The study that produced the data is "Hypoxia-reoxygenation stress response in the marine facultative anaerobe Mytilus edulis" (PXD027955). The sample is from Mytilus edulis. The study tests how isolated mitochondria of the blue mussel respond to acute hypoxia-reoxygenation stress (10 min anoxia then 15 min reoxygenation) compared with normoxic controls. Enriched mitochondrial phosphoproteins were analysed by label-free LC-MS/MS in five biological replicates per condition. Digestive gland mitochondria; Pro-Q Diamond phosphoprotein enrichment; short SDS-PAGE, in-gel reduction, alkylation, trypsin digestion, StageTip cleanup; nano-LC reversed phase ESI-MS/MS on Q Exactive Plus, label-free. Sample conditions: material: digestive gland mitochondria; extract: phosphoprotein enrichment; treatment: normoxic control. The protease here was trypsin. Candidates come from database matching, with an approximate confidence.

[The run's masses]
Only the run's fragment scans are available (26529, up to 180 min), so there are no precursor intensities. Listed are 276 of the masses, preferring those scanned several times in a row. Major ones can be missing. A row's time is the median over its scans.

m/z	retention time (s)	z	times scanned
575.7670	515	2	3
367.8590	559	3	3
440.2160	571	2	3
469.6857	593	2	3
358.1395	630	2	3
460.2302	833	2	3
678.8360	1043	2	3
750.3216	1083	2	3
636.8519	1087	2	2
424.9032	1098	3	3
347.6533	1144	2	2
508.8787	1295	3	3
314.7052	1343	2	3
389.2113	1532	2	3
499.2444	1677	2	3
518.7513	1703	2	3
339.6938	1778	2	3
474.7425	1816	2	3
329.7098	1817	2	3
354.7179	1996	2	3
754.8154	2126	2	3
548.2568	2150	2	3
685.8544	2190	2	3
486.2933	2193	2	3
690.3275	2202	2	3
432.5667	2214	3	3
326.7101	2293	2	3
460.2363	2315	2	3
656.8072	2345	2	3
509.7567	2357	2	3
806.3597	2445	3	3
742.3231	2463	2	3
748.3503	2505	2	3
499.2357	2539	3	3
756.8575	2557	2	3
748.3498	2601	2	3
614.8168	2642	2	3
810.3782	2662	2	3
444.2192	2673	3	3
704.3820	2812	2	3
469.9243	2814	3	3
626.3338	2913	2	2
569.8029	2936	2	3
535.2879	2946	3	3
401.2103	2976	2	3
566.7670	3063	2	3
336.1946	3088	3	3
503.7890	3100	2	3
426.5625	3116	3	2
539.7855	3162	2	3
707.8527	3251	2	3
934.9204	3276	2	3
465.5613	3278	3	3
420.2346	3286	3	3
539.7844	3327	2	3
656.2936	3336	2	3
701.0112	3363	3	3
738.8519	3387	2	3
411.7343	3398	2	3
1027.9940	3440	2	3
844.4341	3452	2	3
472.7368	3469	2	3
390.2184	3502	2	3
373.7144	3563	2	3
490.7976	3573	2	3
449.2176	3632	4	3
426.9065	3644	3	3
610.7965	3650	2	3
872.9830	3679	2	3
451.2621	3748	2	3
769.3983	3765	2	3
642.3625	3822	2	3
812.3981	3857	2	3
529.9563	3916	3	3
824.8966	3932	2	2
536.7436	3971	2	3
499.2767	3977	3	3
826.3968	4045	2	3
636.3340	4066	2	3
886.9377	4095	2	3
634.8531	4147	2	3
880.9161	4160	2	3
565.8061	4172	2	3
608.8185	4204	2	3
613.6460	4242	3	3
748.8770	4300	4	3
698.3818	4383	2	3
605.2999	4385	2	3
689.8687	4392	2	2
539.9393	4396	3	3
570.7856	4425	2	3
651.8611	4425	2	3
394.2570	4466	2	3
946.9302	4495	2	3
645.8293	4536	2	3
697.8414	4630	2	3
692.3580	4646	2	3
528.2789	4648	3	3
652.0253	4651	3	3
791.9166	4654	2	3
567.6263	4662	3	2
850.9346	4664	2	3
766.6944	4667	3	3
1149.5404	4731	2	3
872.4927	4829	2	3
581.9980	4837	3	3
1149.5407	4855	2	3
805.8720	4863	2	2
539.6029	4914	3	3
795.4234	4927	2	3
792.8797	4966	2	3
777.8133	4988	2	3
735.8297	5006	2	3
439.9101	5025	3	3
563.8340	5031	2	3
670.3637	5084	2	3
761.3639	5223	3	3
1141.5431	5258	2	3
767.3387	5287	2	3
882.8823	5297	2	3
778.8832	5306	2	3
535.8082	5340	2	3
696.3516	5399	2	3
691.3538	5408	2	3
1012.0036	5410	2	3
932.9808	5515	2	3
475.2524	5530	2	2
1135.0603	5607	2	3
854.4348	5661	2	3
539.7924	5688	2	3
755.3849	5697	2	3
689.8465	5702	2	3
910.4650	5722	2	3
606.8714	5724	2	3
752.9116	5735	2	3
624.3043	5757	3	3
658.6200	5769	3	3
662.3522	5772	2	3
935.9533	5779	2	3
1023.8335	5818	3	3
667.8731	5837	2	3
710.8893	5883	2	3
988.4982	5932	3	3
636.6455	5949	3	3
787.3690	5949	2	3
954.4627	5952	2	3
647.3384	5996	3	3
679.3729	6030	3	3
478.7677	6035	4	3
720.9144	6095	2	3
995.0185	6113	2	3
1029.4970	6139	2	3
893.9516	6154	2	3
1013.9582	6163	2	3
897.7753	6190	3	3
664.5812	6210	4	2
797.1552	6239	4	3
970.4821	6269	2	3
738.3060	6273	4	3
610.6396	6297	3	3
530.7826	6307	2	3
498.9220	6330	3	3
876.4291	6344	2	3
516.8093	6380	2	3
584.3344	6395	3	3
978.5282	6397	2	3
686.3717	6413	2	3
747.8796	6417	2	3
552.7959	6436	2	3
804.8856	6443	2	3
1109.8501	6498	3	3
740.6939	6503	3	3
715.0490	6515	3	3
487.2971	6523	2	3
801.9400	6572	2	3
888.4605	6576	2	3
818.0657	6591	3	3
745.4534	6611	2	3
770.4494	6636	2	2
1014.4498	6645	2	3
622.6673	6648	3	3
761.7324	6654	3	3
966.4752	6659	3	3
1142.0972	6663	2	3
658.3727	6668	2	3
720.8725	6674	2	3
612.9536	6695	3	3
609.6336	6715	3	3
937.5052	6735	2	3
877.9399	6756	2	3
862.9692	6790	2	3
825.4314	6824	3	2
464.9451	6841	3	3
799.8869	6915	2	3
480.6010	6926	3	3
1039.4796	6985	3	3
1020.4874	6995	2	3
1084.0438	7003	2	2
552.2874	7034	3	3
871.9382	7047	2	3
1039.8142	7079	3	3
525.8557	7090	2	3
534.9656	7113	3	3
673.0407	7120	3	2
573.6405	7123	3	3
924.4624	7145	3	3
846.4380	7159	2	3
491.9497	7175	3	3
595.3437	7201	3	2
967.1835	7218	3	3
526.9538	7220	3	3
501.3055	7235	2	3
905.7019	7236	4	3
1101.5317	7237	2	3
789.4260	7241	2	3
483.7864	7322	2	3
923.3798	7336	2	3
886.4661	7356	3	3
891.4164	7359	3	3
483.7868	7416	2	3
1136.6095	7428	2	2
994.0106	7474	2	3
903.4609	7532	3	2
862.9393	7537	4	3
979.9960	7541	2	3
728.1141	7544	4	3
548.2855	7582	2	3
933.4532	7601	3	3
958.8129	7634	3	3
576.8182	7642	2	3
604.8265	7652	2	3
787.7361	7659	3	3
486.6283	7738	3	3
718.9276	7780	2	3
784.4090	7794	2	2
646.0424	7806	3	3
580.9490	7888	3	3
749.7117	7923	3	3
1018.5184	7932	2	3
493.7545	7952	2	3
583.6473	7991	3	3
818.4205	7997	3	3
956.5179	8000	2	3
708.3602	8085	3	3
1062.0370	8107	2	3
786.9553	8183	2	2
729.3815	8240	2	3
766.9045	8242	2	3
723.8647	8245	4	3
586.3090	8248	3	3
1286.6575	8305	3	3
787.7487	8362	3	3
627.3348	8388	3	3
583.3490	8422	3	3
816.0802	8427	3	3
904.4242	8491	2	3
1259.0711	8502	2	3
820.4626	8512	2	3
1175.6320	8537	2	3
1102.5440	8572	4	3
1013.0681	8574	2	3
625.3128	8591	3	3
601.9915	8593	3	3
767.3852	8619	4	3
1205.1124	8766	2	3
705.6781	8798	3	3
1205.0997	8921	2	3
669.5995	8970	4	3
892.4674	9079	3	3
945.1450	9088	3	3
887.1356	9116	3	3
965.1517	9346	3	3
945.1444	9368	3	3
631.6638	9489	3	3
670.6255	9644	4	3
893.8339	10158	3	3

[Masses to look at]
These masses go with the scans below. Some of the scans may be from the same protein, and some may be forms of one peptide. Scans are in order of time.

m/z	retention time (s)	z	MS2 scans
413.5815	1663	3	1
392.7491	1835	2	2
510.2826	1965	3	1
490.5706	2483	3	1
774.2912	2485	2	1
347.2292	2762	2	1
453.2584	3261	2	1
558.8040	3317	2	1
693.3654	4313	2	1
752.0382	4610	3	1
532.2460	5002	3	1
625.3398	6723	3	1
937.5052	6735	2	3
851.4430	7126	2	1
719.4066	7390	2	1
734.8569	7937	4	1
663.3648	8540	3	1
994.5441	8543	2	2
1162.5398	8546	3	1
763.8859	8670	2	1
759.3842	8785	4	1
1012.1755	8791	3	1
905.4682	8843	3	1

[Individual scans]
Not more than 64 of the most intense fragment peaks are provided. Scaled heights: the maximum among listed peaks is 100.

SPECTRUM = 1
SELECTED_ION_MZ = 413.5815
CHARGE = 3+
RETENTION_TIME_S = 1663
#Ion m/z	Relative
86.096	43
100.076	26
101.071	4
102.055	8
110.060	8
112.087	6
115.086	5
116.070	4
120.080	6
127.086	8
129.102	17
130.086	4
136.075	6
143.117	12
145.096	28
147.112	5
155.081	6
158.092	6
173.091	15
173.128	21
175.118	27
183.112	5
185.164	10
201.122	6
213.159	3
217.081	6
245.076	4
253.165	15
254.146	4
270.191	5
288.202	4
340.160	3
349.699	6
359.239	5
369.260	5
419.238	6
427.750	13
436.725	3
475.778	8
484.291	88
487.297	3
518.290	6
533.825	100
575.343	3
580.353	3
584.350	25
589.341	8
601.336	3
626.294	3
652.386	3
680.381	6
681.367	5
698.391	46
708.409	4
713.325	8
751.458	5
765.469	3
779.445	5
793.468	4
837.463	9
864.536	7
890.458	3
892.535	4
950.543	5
Peptide candidates:
1. ATVIRPNQAIR [0.99]
From: Major vault protein (MEDL_1285, A0A8S3PP89)
Assignments:
| m/z | ion |
|---|---|
| 86.096 | L/I immonium |
| 101.071 | Q immonium |
| 112.087 | R-NH3 immonium |
| 145.096 | a2 |
| 155.081 | b2-H2O |
| 158.092 | y1-NH3 |
| 173.091 | b2 |
| 173.128 | internal TV-CO |
| 175.118 | y1 |
| 183.112 | internal TV-H2O |
| 185.164 | internal VI-CO |
| 201.122 | internal TV |
| 213.159 | internal VI |
| 254.146 | b3-H2O |
| 270.191 | y2-H2O |
| 288.202 | y2 |
| 340.160 | internal PNQ |
| 349.699 | y6 2+ |
| 359.239 | y3 |
| 369.260 | internal VIR |
| 419.238 | y7-NH3 2+ |
| 427.750 | y7 2+ |
| 475.778 | y8-NH3 2+ |
| 484.291 | y8 2+ |
| 487.297 | y4 |
| 533.825 | y9 2+ |
| 575.343 | y10-H2O 2+ |
| 584.350 | y10 2+ |
| 601.336 | y5 |
| 681.367 | y6-NH3 |
| 698.391 | y6 |
| 837.463 | y7-NH3 |
| 950.543 | y8-NH3 |

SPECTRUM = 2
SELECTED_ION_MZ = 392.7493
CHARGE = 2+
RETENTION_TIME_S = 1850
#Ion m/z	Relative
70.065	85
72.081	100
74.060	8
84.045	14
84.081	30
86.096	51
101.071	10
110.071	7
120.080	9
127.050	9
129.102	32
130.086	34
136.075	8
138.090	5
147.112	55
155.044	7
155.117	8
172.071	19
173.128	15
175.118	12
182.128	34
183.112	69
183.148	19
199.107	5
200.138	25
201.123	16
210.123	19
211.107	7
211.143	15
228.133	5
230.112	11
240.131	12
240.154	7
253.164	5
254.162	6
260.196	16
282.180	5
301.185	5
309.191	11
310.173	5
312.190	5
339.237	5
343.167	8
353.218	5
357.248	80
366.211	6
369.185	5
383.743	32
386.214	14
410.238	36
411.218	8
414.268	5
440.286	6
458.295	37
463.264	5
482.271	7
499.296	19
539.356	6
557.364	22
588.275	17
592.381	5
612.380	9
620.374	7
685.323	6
Peptide candidates:
1. QVVTPLK [0.99]
From: Major vault protein (MEDL_1285, A0A8S3PP89)
Assignments:
| m/z | ion |
|---|---|
| 70.065 | P immonium |
| 72.081 | V immonium |
| 74.060 | T immonium |
| 84.045 | Q-NH3 immonium |
| 84.081 | K-NH3 immonium |
| 86.096 | L/I immonium |
| 101.071 | a1 |
| 129.102 | y1-H2O |
| 130.086 | y1-NH3 |
| 147.112 | y1 |
| 173.128 | internal VT-CO |
| 183.112 | internal VT-H2O |
| 183.148 | internal PL-CO |
| 199.107 | internal TP |
| 200.138 | a2 |
| 201.123 | internal VT |
| 210.123 | b2-H2O |
| 211.107 | b2-NH3 |
| 211.143 | internal PL |
| 228.133 | b2 |
| 260.196 | y2 |
| 309.191 | b3-H2O |
| 310.173 | b3-NH3 |
| 312.190 | internal TPL |
| 339.237 | y3-H2O |
| 357.248 | y3 |
| 383.743 | precursor-H2O 2+ |
| 410.238 | b4-H2O |
| 411.218 | b4-NH3 |
| 440.286 | y4-H2O |
| 458.295 | y4 |
| 539.356 | y5-H2O |
| 557.364 | y5 |
| 620.374 | b6-H2O |

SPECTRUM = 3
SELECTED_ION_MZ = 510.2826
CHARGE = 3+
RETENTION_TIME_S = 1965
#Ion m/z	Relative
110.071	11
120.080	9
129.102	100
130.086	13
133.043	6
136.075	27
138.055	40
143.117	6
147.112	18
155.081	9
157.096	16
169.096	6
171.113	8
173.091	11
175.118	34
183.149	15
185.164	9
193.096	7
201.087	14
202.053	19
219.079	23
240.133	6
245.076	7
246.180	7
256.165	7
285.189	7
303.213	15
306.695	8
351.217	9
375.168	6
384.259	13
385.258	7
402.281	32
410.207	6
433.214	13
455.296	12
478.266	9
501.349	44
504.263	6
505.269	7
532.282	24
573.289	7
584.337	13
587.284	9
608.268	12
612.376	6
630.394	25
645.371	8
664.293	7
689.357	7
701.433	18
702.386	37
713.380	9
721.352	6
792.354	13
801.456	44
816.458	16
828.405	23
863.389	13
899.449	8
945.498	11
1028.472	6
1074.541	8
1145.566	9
Peptide candidates:
1. KGVVAEEDAEVVKR [0.99]
From: FAAH2 (MEDL_12711, A0A8S3QMI2)
Assignments:
| m/z | ion |
|---|---|
| 169.096 | b2-NH3 |
| 175.118 | y1 |
| 256.165 | internal GVV |
| 285.189 | b3 |
| 303.213 | y2 |
| 306.695 | y5-H2O 2+ |
| 351.217 | y6 2+ |
| 384.259 | b4 |
| 385.258 | y3-NH3 |
| 402.281 | y3 |
| 455.296 | b5 |
| 501.349 | y4 |
| 573.289 | y10 2+ |
| 584.337 | b6 |
| 612.376 | y5-H2O |
| 630.394 | y5 |
| 701.433 | y6 |
| 713.380 | b7 |
| 816.458 | y7 |
| 828.405 | b8 |
| 899.449 | b9 |
| 945.498 | y8 |
| 1028.472 | b10 |
| 1074.541 | y9 |
| 1145.566 | y10 |

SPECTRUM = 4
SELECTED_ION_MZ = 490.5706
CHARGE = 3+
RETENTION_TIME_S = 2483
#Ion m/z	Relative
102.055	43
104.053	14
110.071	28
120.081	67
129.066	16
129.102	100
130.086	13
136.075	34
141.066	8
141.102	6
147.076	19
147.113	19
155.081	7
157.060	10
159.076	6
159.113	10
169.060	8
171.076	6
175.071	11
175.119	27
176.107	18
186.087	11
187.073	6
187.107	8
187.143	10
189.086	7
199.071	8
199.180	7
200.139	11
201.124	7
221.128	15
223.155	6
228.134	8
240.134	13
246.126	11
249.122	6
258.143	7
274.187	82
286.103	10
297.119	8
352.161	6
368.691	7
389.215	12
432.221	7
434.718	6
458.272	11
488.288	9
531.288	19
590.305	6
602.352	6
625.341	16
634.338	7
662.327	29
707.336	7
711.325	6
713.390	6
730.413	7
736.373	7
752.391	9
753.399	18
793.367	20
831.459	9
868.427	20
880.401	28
Peptide candidates:
1. SSEANLDQHVDVR [0.99]
From: FAAH2 (MEDL_12711, A0A8S3QMI2)
Assignments:
| m/z | ion |
|---|---|
| 102.055 | E immonium |
| 110.071 | H immonium |
| 147.076 | a2 |
| 157.060 | b2-H2O |
| 175.071 | b2 |
| 175.119 | y1 |
| 274.187 | y2 |
| 286.103 | b3-H2O |
| 352.161 | internal HVD |
| 368.691 | y6-NH3 2+ |
| 389.215 | y3 |
| 434.718 | y7 2+ |
| 488.288 | y4 |
| 625.341 | y5 |
| 736.373 | y6-NH3 |
| 753.399 | y6 |
| 868.427 | y7 |

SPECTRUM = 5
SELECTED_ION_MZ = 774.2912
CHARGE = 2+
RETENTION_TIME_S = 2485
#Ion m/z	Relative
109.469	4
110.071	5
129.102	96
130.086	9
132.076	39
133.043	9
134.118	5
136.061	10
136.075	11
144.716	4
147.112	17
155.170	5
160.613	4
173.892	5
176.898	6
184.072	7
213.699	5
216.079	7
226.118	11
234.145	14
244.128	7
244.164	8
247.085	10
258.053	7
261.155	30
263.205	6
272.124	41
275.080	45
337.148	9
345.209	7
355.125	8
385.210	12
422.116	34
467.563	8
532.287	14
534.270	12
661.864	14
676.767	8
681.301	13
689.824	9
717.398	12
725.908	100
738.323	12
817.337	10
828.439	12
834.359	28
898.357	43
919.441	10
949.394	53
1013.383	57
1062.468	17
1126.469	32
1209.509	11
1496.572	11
Peptide candidates:
1. NC(cam)M(ox)LDC(cam)GM(ox)C(cam)LNK [0.99]
From: Uncharacterized protein (MEDL_55294, A0A8S3UKD8)
Assignments:
| m/z | ion |
|---|---|
| 129.102 | y1-H2O |
| 130.086 | y1-NH3 |
| 133.043 | C(cam) immonium |
| 147.112 | y1 |
| 244.128 | y2-NH3 |
| 247.085 | a2 |
| 258.053 | b2-NH3 |
| 261.155 | y2 |
| 275.080 | b2 |
| 422.116 | b3 |
| 534.270 | y4 |
| 681.301 | y5 |
| 738.323 | y6 |
| 834.359 | y7-CH4SO |
| 898.357 | y7 |
| 1013.383 | y8 |
| 1062.468 | y9-CH4SO |
| 1126.469 | y9 |
| 1209.509 | y10-CH4SO |

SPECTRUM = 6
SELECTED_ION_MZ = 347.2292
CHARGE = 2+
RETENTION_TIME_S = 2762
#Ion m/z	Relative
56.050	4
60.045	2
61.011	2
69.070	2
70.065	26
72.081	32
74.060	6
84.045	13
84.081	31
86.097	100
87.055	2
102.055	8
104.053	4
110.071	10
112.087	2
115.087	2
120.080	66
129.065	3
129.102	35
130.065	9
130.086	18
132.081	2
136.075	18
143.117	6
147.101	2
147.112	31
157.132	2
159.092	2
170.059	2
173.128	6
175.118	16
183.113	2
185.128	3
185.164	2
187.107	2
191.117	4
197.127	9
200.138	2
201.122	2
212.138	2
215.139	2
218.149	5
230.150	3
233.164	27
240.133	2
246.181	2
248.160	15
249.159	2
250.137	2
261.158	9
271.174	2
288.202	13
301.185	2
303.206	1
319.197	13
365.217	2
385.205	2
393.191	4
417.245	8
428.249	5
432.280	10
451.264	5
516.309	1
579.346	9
Peptide candidates: not identified

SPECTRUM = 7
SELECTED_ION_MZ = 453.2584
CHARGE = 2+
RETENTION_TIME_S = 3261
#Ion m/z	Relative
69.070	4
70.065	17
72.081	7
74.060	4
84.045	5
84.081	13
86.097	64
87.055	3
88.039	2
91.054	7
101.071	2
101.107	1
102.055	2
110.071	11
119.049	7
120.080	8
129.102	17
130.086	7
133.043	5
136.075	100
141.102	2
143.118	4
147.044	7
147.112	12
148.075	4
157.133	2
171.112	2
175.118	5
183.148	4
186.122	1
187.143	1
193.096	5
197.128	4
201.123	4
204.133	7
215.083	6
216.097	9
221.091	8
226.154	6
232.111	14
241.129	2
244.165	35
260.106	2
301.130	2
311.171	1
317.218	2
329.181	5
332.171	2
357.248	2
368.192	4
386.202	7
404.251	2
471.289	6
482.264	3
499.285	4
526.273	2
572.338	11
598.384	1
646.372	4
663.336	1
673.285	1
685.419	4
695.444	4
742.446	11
Peptide candidates:
1. YGITNIPK [0.99]
From: DUF7789 domain-containing protein (MEDL_66218, A0A8S3VAJ5)
Assignments:
| m/z | ion |
|---|---|
| 70.065 | P immonium |
| 74.060 | T immonium |
| 84.081 | K-NH3 immonium |
| 86.097 | L/I immonium |
| 87.055 | N immonium |
| 101.107 | K immonium |
| 129.102 | y1-H2O |
| 130.086 | y1-NH3 |
| 136.075 | Y immonium |
| 143.118 | internal GI-CO |
| 147.112 | y1 |
| 171.112 | internal GI |
| 193.096 | a2 |
| 216.097 | internal TN |
| 221.091 | b2 |
| 226.154 | y2-H2O |
| 244.165 | y2 |
| 311.171 | internal ITN-H2O |
| 329.181 | internal ITN |
| 357.248 | y3 |
| 386.202 | internal GITN |
| 471.289 | y4 |
| 572.338 | y5 |
| 685.419 | y6 |
| 742.446 | y7 |

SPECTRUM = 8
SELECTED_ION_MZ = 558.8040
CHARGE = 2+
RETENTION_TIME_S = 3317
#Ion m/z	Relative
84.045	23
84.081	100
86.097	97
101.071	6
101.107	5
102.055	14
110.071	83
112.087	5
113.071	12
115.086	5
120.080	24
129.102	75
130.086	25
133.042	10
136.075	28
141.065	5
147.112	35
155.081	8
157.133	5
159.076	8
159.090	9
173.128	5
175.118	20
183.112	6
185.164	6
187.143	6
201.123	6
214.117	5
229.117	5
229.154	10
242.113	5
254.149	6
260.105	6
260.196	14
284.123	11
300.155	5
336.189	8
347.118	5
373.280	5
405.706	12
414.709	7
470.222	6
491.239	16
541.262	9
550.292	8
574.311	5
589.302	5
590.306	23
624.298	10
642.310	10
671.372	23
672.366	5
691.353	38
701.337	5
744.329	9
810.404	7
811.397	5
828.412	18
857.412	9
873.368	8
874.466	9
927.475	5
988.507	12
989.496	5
Peptide candidates:
1. KNGEEWLIK [0.99]
From: Major vault protein (MEDL_1285, A0A8S3PP89)
Assignments:
| m/z | ion |
|---|---|
| 84.045 | E-H2O immonium |
| 84.081 | K-NH3 immonium |
| 86.097 | L/I immonium |
| 101.107 | a1 |
| 102.055 | E immonium |
| 129.102 | y1-H2O |
| 130.086 | y1-NH3 |
| 147.112 | y1 |
| 159.090 | W immonium |
| 260.196 | y2 |
| 336.189 | y5-NH3 2+ |
| 373.280 | y3 |
| 550.292 | precursor-NH3 2+ |
| 671.372 | y5-NH3 |
| 744.329 | b6 |
| 857.412 | b7 |
| 874.466 | y7 |
| 988.507 | y8 |

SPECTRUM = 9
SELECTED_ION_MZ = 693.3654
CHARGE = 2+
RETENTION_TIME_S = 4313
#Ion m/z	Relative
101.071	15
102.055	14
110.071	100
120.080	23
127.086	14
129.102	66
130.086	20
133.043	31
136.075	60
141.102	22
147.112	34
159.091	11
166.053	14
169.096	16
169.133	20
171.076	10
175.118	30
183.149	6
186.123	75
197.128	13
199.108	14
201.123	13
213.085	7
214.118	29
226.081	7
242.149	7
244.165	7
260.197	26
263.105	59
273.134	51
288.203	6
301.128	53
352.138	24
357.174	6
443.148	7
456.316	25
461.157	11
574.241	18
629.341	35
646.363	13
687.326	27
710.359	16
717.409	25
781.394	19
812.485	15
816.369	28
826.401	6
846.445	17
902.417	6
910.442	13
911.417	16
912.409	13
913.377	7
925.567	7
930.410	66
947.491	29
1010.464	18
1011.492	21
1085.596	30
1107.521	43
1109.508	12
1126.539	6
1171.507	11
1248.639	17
Peptide candidates:
1. HYC(cam)IIENPVLK [0.99]
From: Major vault protein (MEDL_1285, A0A8S3PP89)
Assignments:
| m/z | ion |
|---|---|
| 102.055 | E immonium |
| 110.071 | H immonium |
| 129.102 | y1-H2O |
| 130.086 | y1-NH3 |
| 133.043 | C(cam) immonium |
| 136.075 | Y immonium |
| 147.112 | y1 |
| 169.133 | internal PV-CO |
| 197.128 | internal PV |
| 260.197 | y2 |
| 273.134 | a2 |
| 301.128 | b2 |
| 357.174 | internal IEN |
| 443.148 | b3-H2O |
| 456.316 | y4 |
| 461.157 | b3 |
| 574.241 | b4 |
| 687.326 | b5 |
| 812.485 | y7 |
| 816.369 | b6 |
| 902.417 | a7 |
| 913.377 | b7-NH3 |
| 925.567 | y8 |
| 930.410 | b7 |
| 1085.596 | y9 |
| 1109.508 | b9-NH3 |
| 1126.539 | b9 |

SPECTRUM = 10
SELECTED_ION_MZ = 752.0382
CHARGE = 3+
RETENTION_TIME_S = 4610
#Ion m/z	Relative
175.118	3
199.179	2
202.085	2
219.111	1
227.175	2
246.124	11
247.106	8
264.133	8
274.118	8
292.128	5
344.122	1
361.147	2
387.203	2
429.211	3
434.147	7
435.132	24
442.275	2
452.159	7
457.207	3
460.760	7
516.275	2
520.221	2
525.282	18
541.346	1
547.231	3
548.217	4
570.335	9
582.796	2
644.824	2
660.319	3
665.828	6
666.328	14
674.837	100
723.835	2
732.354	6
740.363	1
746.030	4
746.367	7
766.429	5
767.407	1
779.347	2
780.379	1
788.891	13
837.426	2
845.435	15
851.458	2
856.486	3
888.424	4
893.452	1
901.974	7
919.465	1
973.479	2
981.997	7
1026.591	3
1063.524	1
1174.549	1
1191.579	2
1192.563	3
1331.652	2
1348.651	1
Peptide candidates:
1. QYC(cam)IILDPSDEHGRPQLGR [0.99]
From: Major vault protein (MEDL_1285, A0A8S3PP89)
Assignments:
| m/z | ion |
|---|---|
| 175.118 | y1 |
| 199.179 | internal II-CO |
| 227.175 | internal II |
| 264.133 | a2 |
| 274.118 | b2-H2O |
| 292.128 | b2 |
| 387.203 | internal C(cam)II |
| 434.147 | b3-H2O |
| 435.132 | b3-NH3 |
| 452.159 | b3 |
| 460.760 | y8 2+ |
| 516.275 | y9-H2O 2+ |
| 525.282 | y9 2+ |
| 547.231 | b4-H2O |
| 548.217 | b4-NH3 |
| 570.335 | y5 |
| 582.796 | y10 2+ |
| 660.319 | b5-H2O |
| 665.828 | y12-H2O 2+ |
| 666.328 | y12-NH3 2+ |
| 674.837 | y12 2+ |
| 723.835 | y13-NH3 2+ |
| 732.354 | y13 2+ |
| 746.030 | precursor-H2O 3+ |
| 746.367 | precursor-NH3 3+ |
| 766.429 | y7-NH3 |
| 780.379 | y14-NH3 2+ |
| 788.891 | y14 2+ |
| 845.435 | y15 2+ |
| 888.424 | b7-H2O |
| 901.974 | y16 2+ |
| 973.479 | y17-NH3 2+ |
| 981.997 | y17 2+ |
| 1063.524 | y18 2+ |
| 1331.652 | y12-NH3 |

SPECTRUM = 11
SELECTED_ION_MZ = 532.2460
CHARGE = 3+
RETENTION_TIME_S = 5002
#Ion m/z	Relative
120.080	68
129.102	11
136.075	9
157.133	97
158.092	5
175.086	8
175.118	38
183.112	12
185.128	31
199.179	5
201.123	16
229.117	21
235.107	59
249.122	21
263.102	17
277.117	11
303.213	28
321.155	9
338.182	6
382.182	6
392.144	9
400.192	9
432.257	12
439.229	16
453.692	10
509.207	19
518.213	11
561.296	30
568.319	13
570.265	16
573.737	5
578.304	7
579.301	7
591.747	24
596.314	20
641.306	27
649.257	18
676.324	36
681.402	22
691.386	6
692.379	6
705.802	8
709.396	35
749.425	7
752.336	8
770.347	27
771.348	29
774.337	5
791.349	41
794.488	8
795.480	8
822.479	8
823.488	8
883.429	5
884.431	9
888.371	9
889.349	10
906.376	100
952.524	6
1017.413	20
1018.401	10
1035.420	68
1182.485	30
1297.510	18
Peptide candidates:
1. AILDFEDDDEEKR [0.99]
From: Major vault protein (MEDL_1285, A0A8S3PP89)
Assignments:
| m/z | ion |
|---|---|
| 120.080 | F immonium |
| 157.133 | a2 |
| 158.092 | y1-NH3 |
| 175.118 | y1 |
| 185.128 | b2 |
| 201.123 | internal LD-CO |
| 229.117 | internal LD |
| 235.107 | internal DF-CO |
| 249.122 | internal FE-CO |
| 263.102 | internal DF |
| 277.117 | internal FE |
| 303.213 | y2 |
| 392.144 | internal DFE |
| 432.257 | y3 |
| 453.692 | y7 2+ |
| 509.207 | y8-H2O 2+ |
| 518.213 | y8 2+ |
| 561.296 | y4 |
| 591.747 | y9 2+ |
| 649.257 | y10 2+ |
| 676.324 | y5 |
| 705.802 | y11 2+ |
| 791.349 | y6 |
| 888.371 | y7-H2O |
| 889.349 | y7-NH3 |
| 906.376 | y7 |
| 1017.413 | y8-H2O |
| 1018.401 | y8-NH3 |
| 1035.420 | y8 |
| 1182.485 | y9 |
| 1297.510 | y10 |
Probable second peptide in the scan: ENRPVLIEAMTYR, 3+, precursor 531.28. Ions: y2 338.182, b3 400.192, y3 439.229, y4 570.265, b5 596.314, y5 641.306, b6 709.396, y6 770.347, b7 822.479, y7 883.429

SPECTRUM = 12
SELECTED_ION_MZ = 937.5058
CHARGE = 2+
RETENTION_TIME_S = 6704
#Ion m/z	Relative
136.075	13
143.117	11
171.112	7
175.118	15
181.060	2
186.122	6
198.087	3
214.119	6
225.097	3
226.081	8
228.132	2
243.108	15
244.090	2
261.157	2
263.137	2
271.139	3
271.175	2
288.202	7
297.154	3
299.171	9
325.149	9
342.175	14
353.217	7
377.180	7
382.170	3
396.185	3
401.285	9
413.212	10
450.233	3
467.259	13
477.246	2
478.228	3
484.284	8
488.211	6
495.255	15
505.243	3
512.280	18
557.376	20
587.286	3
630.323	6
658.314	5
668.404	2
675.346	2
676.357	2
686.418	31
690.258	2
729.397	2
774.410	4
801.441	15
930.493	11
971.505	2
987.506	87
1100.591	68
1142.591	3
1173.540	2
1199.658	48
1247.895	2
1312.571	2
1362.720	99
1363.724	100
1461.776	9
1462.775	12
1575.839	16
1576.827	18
Peptide candidates:
1. GIQNVYVLGEDEGVILR [0.99]
From: Major vault protein (MEDL_1285, A0A8S3PP89)
Assignments:
| m/z | ion |
|---|---|
| 136.075 | Y immonium |
| 143.117 | a2 |
| 171.112 | b2 |
| 175.118 | y1 |
| 186.122 | internal NV-CO |
| 214.119 | internal NV |
| 243.108 | internal QN |
| 263.137 | internal VY |
| 271.175 | a3 |
| 288.202 | y2 |
| 299.171 | b3 |
| 342.175 | internal QNV |
| 377.180 | internal NVY |
| 396.185 | b4-NH3 |
| 401.285 | y3 |
| 413.212 | b4 |
| 484.284 | a5 |
| 495.255 | b5-NH3 |
| 512.280 | b5 |
| 557.376 | y5 |
| 658.314 | b6-NH3 |
| 668.404 | y6-H2O |
| 675.346 | b6 |
| 686.418 | y6 |
| 774.410 | b7 |
| 801.441 | y7 |
| 930.493 | y8 |
| 987.506 | y9 |
| 1100.591 | y10 |
| 1199.658 | y11 |
| 1362.720 | y12 |
| 1363.724 | y12 isotope |
| 1461.776 | y13 |
| 1462.775 | y13 isotope |
| 1575.839 | y14 |

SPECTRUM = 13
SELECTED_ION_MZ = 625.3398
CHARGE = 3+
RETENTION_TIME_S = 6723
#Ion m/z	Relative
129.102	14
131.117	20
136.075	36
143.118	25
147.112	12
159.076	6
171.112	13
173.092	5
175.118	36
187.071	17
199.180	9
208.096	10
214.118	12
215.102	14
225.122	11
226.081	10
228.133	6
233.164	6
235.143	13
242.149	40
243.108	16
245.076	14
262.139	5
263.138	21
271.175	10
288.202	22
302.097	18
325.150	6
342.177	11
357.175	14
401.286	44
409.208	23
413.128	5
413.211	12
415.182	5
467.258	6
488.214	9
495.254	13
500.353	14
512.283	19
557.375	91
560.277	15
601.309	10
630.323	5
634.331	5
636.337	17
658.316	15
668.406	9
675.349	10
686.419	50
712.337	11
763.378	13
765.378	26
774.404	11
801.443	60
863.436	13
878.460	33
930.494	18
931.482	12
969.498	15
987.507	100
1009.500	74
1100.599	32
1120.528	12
The same neutral mass as scan 12, at another charge and at about the same time. Recurring here: that scan's y2, y3, y5, y6, y7, y8, y9 and y10.
Peptide candidates:
1. GIQNVYVLGEDEGVILR [0.99]
From: Major vault protein (MEDL_1285, A0A8S3PP89)
Assignments:
| m/z | ion |
|---|---|
| 136.075 | Y immonium |
| 143.118 | a2 |
| 159.076 | internal GE-CO |
| 171.112 | b2 |
| 175.118 | y1 |
| 187.071 | internal GE |
| 214.118 | internal NV |
| 235.143 | internal VY-CO |
| 242.149 | internal IQ |
| 243.108 | internal QN |
| 245.076 | internal ED |
| 263.138 | internal VY |
| 271.175 | a3 |
| 288.202 | y2 |
| 302.097 | internal GED |
| 342.177 | internal QNV |
| 401.286 | y3 |
| 413.211 | b4 |
| 415.182 | internal LGED |
| 495.254 | b5-NH3 |
| 500.353 | y4 |
| 512.283 | b5 |
| 557.375 | y5 |
| 658.316 | b6-NH3 |
| 668.406 | y6-H2O |
| 675.349 | b6 |
| 686.419 | y6 |
| 774.404 | b7 |
| 801.443 | y7 |
| 930.494 | y8 |
| 969.498 | y9-H2O |
| 987.507 | y9 |
| 1100.599 | y10 |

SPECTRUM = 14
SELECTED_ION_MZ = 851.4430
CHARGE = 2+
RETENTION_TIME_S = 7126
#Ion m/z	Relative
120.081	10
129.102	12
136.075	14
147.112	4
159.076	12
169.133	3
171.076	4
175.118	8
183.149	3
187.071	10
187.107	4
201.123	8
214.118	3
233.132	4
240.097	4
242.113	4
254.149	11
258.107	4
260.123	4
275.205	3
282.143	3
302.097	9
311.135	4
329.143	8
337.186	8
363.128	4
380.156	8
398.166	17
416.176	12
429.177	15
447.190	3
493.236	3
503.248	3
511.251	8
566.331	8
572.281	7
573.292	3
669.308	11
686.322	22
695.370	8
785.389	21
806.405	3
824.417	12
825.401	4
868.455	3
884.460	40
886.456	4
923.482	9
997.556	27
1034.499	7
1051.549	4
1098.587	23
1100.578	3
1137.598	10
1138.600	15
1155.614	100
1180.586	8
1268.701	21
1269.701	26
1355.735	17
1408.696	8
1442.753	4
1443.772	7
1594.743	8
Peptide candidates:
1. TGTSSIGTIVVNYFSR [0.99]
From: a variant or close relative of Uncharacterized protein (MEDL_55294, A0A8S3UKD8)
Assignments:
| m/z | ion |
|---|---|
| 120.081 | F immonium |
| 136.075 | Y immonium |
| 159.076 | b2 |
| 175.118 | y1 |
| 201.123 | internal SI |
| 214.118 | internal VN |
| 242.113 | b3-H2O |
| 260.123 | b3 |
| 311.135 | internal YF |
| 329.143 | b4-H2O |
| 416.176 | b5-H2O |
| 572.281 | y4 |
| 686.322 | y5 |
| 785.389 | y6 |
| 884.460 | y7 |
| 997.556 | y8 |
| 1098.587 | y9 |
| 1137.598 | y10-H2O |
| 1138.600 | y10-NH3 |
| 1155.614 | y10 |
| 1268.701 | y11 |
| 1269.701 | y11 isotope |
| 1355.735 | y12 |
| 1442.753 | y13 |
Probable second peptide in the scan: EGIM(ox)IGEDVGEDLEQVEEYQKK, 3+, precursor 852.07. Ions: y1 147.112, b2 187.071, y2 275.205, b4 447.190, y4 566.331, y5 695.370, y6 824.417, y7 923.482, y9 1180.586, y11 1408.696

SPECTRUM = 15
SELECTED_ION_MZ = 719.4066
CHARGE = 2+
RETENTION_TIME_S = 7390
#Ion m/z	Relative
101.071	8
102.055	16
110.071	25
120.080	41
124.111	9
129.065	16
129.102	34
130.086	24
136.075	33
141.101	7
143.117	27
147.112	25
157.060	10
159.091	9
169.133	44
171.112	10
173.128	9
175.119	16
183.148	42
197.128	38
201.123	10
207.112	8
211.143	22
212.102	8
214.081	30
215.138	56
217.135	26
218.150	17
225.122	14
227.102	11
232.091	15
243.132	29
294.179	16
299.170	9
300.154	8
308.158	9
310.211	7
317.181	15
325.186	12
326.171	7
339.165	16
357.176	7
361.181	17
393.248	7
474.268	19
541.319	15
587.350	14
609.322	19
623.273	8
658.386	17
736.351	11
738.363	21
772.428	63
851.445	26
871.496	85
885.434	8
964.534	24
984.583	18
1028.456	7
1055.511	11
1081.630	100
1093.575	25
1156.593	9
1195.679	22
Peptide candidates:
1. EINPIVNAIIGER [0.99]
From: FAAH2 (MEDL_12711, A0A8S3QMI2)
Assignments:
| m/z | ion |
|---|---|
| 102.055 | a1 |
| 143.117 | internal IG-CO |
| 171.112 | internal IG |
| 175.119 | y1 |
| 183.148 | internal PI-CO |
| 211.143 | internal PI |
| 212.102 | internal NP |
| 215.138 | a2 |
| 225.122 | b2-H2O |
| 243.132 | b2 |
| 299.170 | internal NAI |
| 300.154 | internal IGE |
| 310.211 | internal PIV |
| 325.186 | internal INP |
| 339.165 | b3-H2O |
| 357.176 | b3 |
| 361.181 | y3 |
| 474.268 | y4 |
| 541.319 | y10 2+ |
| 587.350 | y5 |
| 658.386 | y6 |
| 772.428 | y7 |
| 871.496 | y8 |
| 964.534 | b9 |
| 984.583 | y9 |
| 1081.630 | y10 |
| 1195.679 | y11 |

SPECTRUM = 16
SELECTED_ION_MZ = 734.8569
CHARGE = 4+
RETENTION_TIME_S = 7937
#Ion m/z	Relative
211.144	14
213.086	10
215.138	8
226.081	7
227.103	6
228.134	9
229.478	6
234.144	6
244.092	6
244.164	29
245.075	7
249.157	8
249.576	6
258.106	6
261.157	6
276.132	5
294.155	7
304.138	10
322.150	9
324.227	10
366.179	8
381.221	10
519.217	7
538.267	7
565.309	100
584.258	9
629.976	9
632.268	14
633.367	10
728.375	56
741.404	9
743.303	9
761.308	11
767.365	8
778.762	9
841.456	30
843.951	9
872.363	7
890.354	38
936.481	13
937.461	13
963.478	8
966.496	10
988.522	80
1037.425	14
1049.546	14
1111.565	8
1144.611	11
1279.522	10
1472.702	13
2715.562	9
Peptide candidates:
1. C(cam)DKLDEEFQNILGNDGVFLYPSHPK via the M+1 peak [0.95]
From: FAAH2 (MEDL_12711, A0A8S3QMI2)
Assignments:
| m/z | ion |
|---|---|
| 228.134 | internal NI |
| 244.164 | y2 |
| 245.075 | internal DE |
| 261.157 | internal FL |
| 276.132 | internal FQ |
| 304.138 | internal PSH-H2O |
| 322.150 | internal PSH |
| 381.221 | y3 |
| 519.217 | b8 2+ |
| 565.309 | y5 |
| 632.268 | b5 |
| 728.375 | y6 |
| 743.303 | b6-H2O |
| 761.308 | b6 |
| 841.456 | y7 |
| 890.354 | b7 |
| 988.522 | y8 |
| 1037.425 | b8 |
| 1144.611 | y10 |
| 1279.522 | b10 |

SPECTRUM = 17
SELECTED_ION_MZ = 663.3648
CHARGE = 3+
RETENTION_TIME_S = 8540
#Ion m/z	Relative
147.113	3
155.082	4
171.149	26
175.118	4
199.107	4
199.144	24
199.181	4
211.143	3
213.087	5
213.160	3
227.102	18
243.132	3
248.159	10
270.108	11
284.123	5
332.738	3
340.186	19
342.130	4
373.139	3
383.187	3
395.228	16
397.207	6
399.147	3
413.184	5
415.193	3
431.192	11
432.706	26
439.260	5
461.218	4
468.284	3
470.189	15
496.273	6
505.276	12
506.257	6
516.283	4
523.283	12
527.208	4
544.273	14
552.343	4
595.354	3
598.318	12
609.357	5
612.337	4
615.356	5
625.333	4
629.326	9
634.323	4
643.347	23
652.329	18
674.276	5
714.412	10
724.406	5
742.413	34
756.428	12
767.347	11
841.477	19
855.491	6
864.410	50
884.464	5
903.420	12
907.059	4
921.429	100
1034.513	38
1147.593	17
Peptide candidates:
1. VVFGPELVLLGPDEQFTK [0.99]
From: a variant or close relative of Major vault protein (MEDL_1285, A0A8S3PP89)
Assignments:
| m/z | ion |
|---|---|
| 147.113 | y1 |
| 155.082 | internal GP |
| 171.149 | a2 |
| 199.107 | internal PE-CO |
| 199.144 | b2 |
| 213.087 | internal PD |
| 213.160 | internal LV |
| 227.102 | internal PE |
| 243.132 | internal EL |
| 248.159 | y2 |
| 270.108 | internal GPD |
| 284.123 | internal GPE |
| 340.186 | internal PEL |
| 342.130 | internal PDE |
| 395.228 | y3 |
| 397.207 | internal GPEL |
| 399.147 | internal GPDE |
| 431.192 | internal FGPE |
| 432.706 | y7 2+ |
| 461.218 | y8 2+ |
| 470.189 | internal PDEQ |
| 505.276 | y4-H2O |
| 506.257 | y4-NH3 |
| 523.283 | y4 |
| 629.326 | b6 |
| 634.323 | y5-H2O |
| 652.329 | y5 |
| 714.412 | a7 |
| 724.406 | b7-H2O |
| 742.413 | b7 |
| 767.347 | y6 |
| 841.477 | b8 |
| 864.410 | y7 |
| 903.420 | y8-H2O |
| 921.429 | y8 |
| 1034.513 | y9 |
| 1147.593 | y10 |

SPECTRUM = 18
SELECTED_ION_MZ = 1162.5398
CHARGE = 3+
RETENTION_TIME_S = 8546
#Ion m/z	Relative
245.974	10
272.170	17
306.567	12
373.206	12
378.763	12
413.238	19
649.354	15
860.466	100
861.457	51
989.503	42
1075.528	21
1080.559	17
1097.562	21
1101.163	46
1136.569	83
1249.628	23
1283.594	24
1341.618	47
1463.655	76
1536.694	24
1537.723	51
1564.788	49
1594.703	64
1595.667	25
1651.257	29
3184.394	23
Peptide candidates: unassigned

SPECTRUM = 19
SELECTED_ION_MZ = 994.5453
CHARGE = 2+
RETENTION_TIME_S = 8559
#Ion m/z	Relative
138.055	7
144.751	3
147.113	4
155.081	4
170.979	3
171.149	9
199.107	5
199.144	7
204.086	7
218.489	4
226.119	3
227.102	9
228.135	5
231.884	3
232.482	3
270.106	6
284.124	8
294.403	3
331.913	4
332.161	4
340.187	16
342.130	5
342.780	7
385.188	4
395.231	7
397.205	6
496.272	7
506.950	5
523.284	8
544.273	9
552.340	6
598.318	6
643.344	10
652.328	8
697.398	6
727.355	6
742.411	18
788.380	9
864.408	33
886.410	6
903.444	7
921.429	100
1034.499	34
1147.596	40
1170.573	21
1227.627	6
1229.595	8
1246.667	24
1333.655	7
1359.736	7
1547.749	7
Same neutral mass as scan 17, at another charge and at about the same time. The peaks in common include that scan's b7, y1, y3, y4, y5, y7, y8 and y10.
Peptide candidates:
1. VVFGPELVLLGPDEQFTK [0.99]
From: a variant or close relative of Major vault protein (MEDL_1285, A0A8S3PP89)
Assignments:
| m/z | ion |
|---|---|
| 147.113 | y1 |
| 155.081 | internal GP |
| 171.149 | a2 |
| 199.107 | internal PE-CO |
| 199.144 | b2 |
| 227.102 | internal PE |
| 270.106 | internal GPD |
| 284.124 | internal GPE |
| 340.187 | internal PEL |
| 342.130 | internal PDE |
| 395.231 | y3 |
| 397.205 | internal GPEL |
| 523.284 | y4 |
| 552.340 | internal PELVL |
| 652.328 | y5 |
| 742.411 | b7 |
| 864.408 | y7 |
| 921.429 | y8 |
| 1147.596 | y10 |
| 1246.667 | y11 |
| 1359.736 | y12 |

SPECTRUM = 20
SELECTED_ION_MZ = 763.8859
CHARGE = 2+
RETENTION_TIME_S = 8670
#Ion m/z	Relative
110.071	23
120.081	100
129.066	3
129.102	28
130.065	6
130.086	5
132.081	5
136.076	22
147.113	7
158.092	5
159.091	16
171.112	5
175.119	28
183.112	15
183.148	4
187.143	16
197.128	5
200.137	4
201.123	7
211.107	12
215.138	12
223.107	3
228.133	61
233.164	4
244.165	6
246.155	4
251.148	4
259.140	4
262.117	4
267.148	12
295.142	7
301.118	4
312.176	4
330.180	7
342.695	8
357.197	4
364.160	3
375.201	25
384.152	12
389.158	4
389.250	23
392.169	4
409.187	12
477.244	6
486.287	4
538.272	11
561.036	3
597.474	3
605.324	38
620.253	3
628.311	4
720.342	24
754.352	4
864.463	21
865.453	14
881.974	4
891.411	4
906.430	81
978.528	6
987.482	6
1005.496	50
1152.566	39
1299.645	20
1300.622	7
Peptide candidates:
1. LNFFVWDTDITR [0.99]
From: SLC5A6 (MEDL_31140, A0A8S3SAU9)
Assignments:
| m/z | ion |
|---|---|
| 120.081 | F immonium |
| 158.092 | y1-NH3 |
| 159.091 | W immonium |
| 175.119 | y1 |
| 187.143 | internal IT-CO |
| 197.128 | internal IT-H2O |
| 200.137 | a2 |
| 211.107 | b2-NH3 |
| 215.138 | internal IT |
| 228.133 | b2 |
| 259.140 | y2-NH3 |
| 262.117 | internal NF |
| 267.148 | internal FF-CO |
| 295.142 | internal FF |
| 375.201 | b3 |
| 389.250 | y3 |
| 409.187 | internal NFF |
| 605.324 | y5 |
| 720.342 | y6 |
| 906.430 | y7 |
| 987.482 | y8-H2O |
| 1005.496 | y8 |
| 1152.566 | y9 |
| 1299.645 | y10 |

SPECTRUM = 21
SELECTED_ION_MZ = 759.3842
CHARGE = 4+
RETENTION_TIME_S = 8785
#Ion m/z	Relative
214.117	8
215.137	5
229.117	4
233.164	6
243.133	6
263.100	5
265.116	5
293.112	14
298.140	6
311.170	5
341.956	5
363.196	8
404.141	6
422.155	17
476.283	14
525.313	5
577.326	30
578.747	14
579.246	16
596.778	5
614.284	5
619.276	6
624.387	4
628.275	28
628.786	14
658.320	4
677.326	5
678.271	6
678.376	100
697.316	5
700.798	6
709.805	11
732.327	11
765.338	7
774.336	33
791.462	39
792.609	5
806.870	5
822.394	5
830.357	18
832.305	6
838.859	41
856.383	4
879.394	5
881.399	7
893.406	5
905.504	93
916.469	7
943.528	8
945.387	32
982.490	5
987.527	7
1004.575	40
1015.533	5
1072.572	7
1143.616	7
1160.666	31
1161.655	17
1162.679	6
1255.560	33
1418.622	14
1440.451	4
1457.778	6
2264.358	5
Peptide candidates:
1. M(ox)TDTETHIPNVYEEVVGVVNITTLTSR [0.99]
From: Major vault protein (MEDL_1285, A0A8S3PP89)
Assignments:
| m/z | ion |
|---|---|
| 214.117 | internal NV |
| 215.137 | internal IT |
| 229.117 | internal EV |
| 265.116 | internal YE-CO |
| 293.112 | internal YE |
| 311.170 | internal PNV |
| 363.196 | y3 |
| 404.141 | internal YEE-H2O |
| 422.155 | internal YEE |
| 476.283 | y4 |
| 577.326 | y5 |
| 578.747 | b10 2+ |
| 579.246 | b10 2+ isotope |
| 619.276 | b11-H2O 2+ |
| 628.275 | b11 2+ |
| 678.376 | y6 |
| 700.798 | b12-H2O 2+ |
| 709.805 | b12 2+ |
| 765.338 | b13-H2O 2+ |
| 774.336 | b13 2+ |
| 791.462 | y7 |
| 830.357 | b14-NH3 2+ |
| 832.305 | b7 |
| 838.859 | b14 2+ |
| 879.394 | b15-H2O 2+ |
| 881.399 | b8-CH4SO |
| 905.504 | y8 |
| 945.387 | b8 |
| 987.527 | y9-NH3 |
| 1004.575 | y9 |
| 1143.616 | y11-NH3 |
| 1160.666 | y11 |
| 1255.560 | b11 |
| 1418.622 | b12 |

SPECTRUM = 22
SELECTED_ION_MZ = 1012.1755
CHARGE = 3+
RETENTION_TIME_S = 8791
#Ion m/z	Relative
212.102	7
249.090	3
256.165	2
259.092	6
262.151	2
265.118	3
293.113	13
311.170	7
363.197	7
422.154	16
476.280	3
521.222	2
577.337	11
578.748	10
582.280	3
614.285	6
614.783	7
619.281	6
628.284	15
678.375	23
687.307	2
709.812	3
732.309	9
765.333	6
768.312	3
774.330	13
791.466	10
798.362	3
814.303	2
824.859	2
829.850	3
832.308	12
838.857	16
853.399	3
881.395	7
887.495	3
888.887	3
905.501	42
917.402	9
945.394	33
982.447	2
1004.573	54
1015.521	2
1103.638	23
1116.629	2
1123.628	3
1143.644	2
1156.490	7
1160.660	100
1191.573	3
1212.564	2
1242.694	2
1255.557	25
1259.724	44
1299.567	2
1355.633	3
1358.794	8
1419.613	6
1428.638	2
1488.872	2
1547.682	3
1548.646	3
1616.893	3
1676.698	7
Same neutral mass as scan 21, at another charge and at about the same time. The peaks in common include that scan's b14 2+, y3, y4, y6, y7, y8, y9 and y11.
Peptide candidates:
1. M(ox)TDTETHIPNVYEEVVGVVNITTLTSR [0.99]
From: Major vault protein (MEDL_1285, A0A8S3PP89)
Assignments:
| m/z | ion |
|---|---|
| 212.102 | internal PN |
| 249.090 | b2 |
| 256.165 | internal VVG |
| 259.092 | internal EE |
| 262.151 | y2 |
| 265.118 | internal YE-CO |
| 293.113 | internal YE |
| 311.170 | internal PNV |
| 363.197 | y3 |
| 422.154 | internal YEE |
| 476.280 | y4 |
| 521.222 | internal VYEE |
| 578.748 | b10 2+ |
| 619.281 | b11-H2O 2+ |
| 628.284 | b11 2+ |
| 678.375 | y6 |
| 709.812 | b12 2+ |
| 765.333 | b13-H2O 2+ |
| 768.312 | b7-CH4SO |
| 774.330 | b13 2+ |
| 791.466 | y7 |
| 814.303 | b7-H2O |
| 829.850 | b14-H2O 2+ |
| 832.308 | b7 |
| 838.857 | b14 2+ |
| 881.395 | b8-CH4SO |
| 887.495 | y8-H2O |
| 905.501 | y8 |
| 917.402 | a8 |
| 945.394 | b8 |
| 1004.573 | y9 |
| 1103.638 | y10 |
| 1143.644 | y11-NH3 |
| 1156.490 | b10 |
| 1160.660 | y11 |
| 1242.694 | y12-NH3 |
| 1255.557 | b11 |
| 1259.724 | y12 |
| 1358.794 | y13 |
| 1616.893 | y15 |
| 1676.698 | b14 |

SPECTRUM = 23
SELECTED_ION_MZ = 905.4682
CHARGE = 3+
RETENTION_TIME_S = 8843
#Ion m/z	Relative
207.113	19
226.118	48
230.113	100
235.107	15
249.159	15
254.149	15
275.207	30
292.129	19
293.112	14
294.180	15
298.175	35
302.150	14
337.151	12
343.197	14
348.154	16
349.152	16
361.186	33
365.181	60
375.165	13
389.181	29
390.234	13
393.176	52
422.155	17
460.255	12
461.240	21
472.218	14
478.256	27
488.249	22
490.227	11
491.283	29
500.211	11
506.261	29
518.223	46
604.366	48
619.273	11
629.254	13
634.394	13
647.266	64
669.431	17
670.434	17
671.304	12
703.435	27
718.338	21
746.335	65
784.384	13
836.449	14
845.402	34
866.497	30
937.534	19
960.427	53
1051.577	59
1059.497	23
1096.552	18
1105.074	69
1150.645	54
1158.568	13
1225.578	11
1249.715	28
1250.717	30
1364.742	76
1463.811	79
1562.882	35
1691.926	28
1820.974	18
Peptide candidates:
1. TGAYLPGAYEEVVDVVNAYVLTDKK [0.99]
From: Major vault protein (MEDL_1285, A0A8S3PP89)
Assignments:
| m/z | ion |
|---|---|
| 207.113 | internal AY-CO |
| 226.118 | internal PGA |
| 230.113 | b3 |
| 235.107 | internal AY |
| 275.207 | y2 |
| 292.129 | internal GAY |
| 293.112 | internal YE |
| 349.152 | internal NAY |
| 365.181 | a4 |
| 375.165 | b4-H2O |
| 389.181 | internal PGAY |
| 390.234 | y3 |
| 393.176 | b4 |
| 422.155 | internal YEE |
| 488.249 | b5-H2O |
| 491.283 | y4 |
| 506.261 | b5 |
| 518.223 | internal PGAYE |
| 604.366 | y5 |
| 647.266 | internal PGAYEE |
| 703.435 | y6 |
| 866.497 | y7 |
| 937.534 | y8 |
| 1051.577 | y9 |
| 1096.552 | y20-NH3 2+ |
| 1105.074 | y20 2+ |
| 1150.645 | y10 |
| 1249.715 | y11 |
| 1250.717 | y11 isotope |
| 1364.742 | y12 |
| 1463.811 | y13 |
| 1562.882 | y14 |
| 1691.926 | y15 |
| 1820.974 | y16 |

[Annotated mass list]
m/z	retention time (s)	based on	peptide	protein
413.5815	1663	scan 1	ATVIRPNQAIR	Major vault protein (A0A8S3PP89)
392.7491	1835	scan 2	QVVTPLK	Major vault protein (A0A8S3PP89)
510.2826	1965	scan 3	KGVVAEEDAEVVKR	FAAH2 (A0A8S3QMI2)
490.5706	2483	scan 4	SSEANLDQHVDVR	FAAH2 (A0A8S3QMI2)
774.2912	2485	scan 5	NC(cam)M(ox)LDC(cam)GM(ox)C(cam)LNK	Uncharacterized protein (A0A8S3UKD8)
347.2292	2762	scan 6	unassigned	-
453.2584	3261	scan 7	YGITNIPK	DUF7789 domain-containing protein (A0A8S3VAJ5)
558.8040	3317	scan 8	KNGEEWLIK	Major vault protein (A0A8S3PP89)
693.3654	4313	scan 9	HYC(cam)IIENPVLK	Major vault protein (A0A8S3PP89)
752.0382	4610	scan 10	QYC(cam)IILDPSDEHGRPQLGR	Major vault protein (A0A8S3PP89)
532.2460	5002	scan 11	AILDFEDDDEEKR	Major vault protein (A0A8S3PP89)
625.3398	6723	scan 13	GIQNVYVLGEDEGVILR	Major vault protein (A0A8S3PP89)
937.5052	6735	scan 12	GIQNVYVLGEDEGVILR	Major vault protein (A0A8S3PP89)
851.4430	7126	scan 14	TGTSSIGTIVVNYFSR	a variant or close relative of Uncharacterized protein (A0A8S3UKD8)
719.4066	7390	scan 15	EINPIVNAIIGER	FAAH2 (A0A8S3QMI2)
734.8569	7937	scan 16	C(cam)DKLDEEFQNILGNDGVFLYPSHPK via the M+1 peak	FAAH2 (A0A8S3QMI2)
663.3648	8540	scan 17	VVFGPELVLLGPDEQFTK	a variant or close relative of Major vault protein (A0A8S3PP89)
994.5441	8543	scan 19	VVFGPELVLLGPDEQFTK	a variant or close relative of Major vault protein (A0A8S3PP89)
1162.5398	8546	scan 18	unassigned	-
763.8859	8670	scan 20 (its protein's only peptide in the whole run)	LNFFVWDTDITR	SLC5A6 (A0A8S3SAU9) (rests on one peptide)
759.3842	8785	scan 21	M(ox)TDTETHIPNVYEEVVGVVNITTLTSR	Major vault protein (A0A8S3PP89)
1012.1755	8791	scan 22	M(ox)TDTETHIPNVYEEVVGVVNITTLTSR	Major vault protein (A0A8S3PP89)
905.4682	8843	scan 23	TGAYLPGAYEEVVDVVNAYVLTDKK	Major vault protein (A0A8S3PP89)

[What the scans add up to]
- Scans 1, 2, 8, 9, 10, 11, 12, 13, 17, 19, 21, 22 and 23: 10 peptides of Major vault protein (MEDL_1285, A0A8S3PP89) or of its close relatives.
- Scans 3, 4, 15 and 16: 4 peptides of FAAH2 (MEDL_12711, A0A8S3QMI2). These scans cover residues 58-70, 127-140, 269-281 and 405-429 of its 505 residues.
- Scans 5 and 14: 2 peptides of Uncharacterized protein (MEDL_55294, A0A8S3UKD8) or of its close relatives.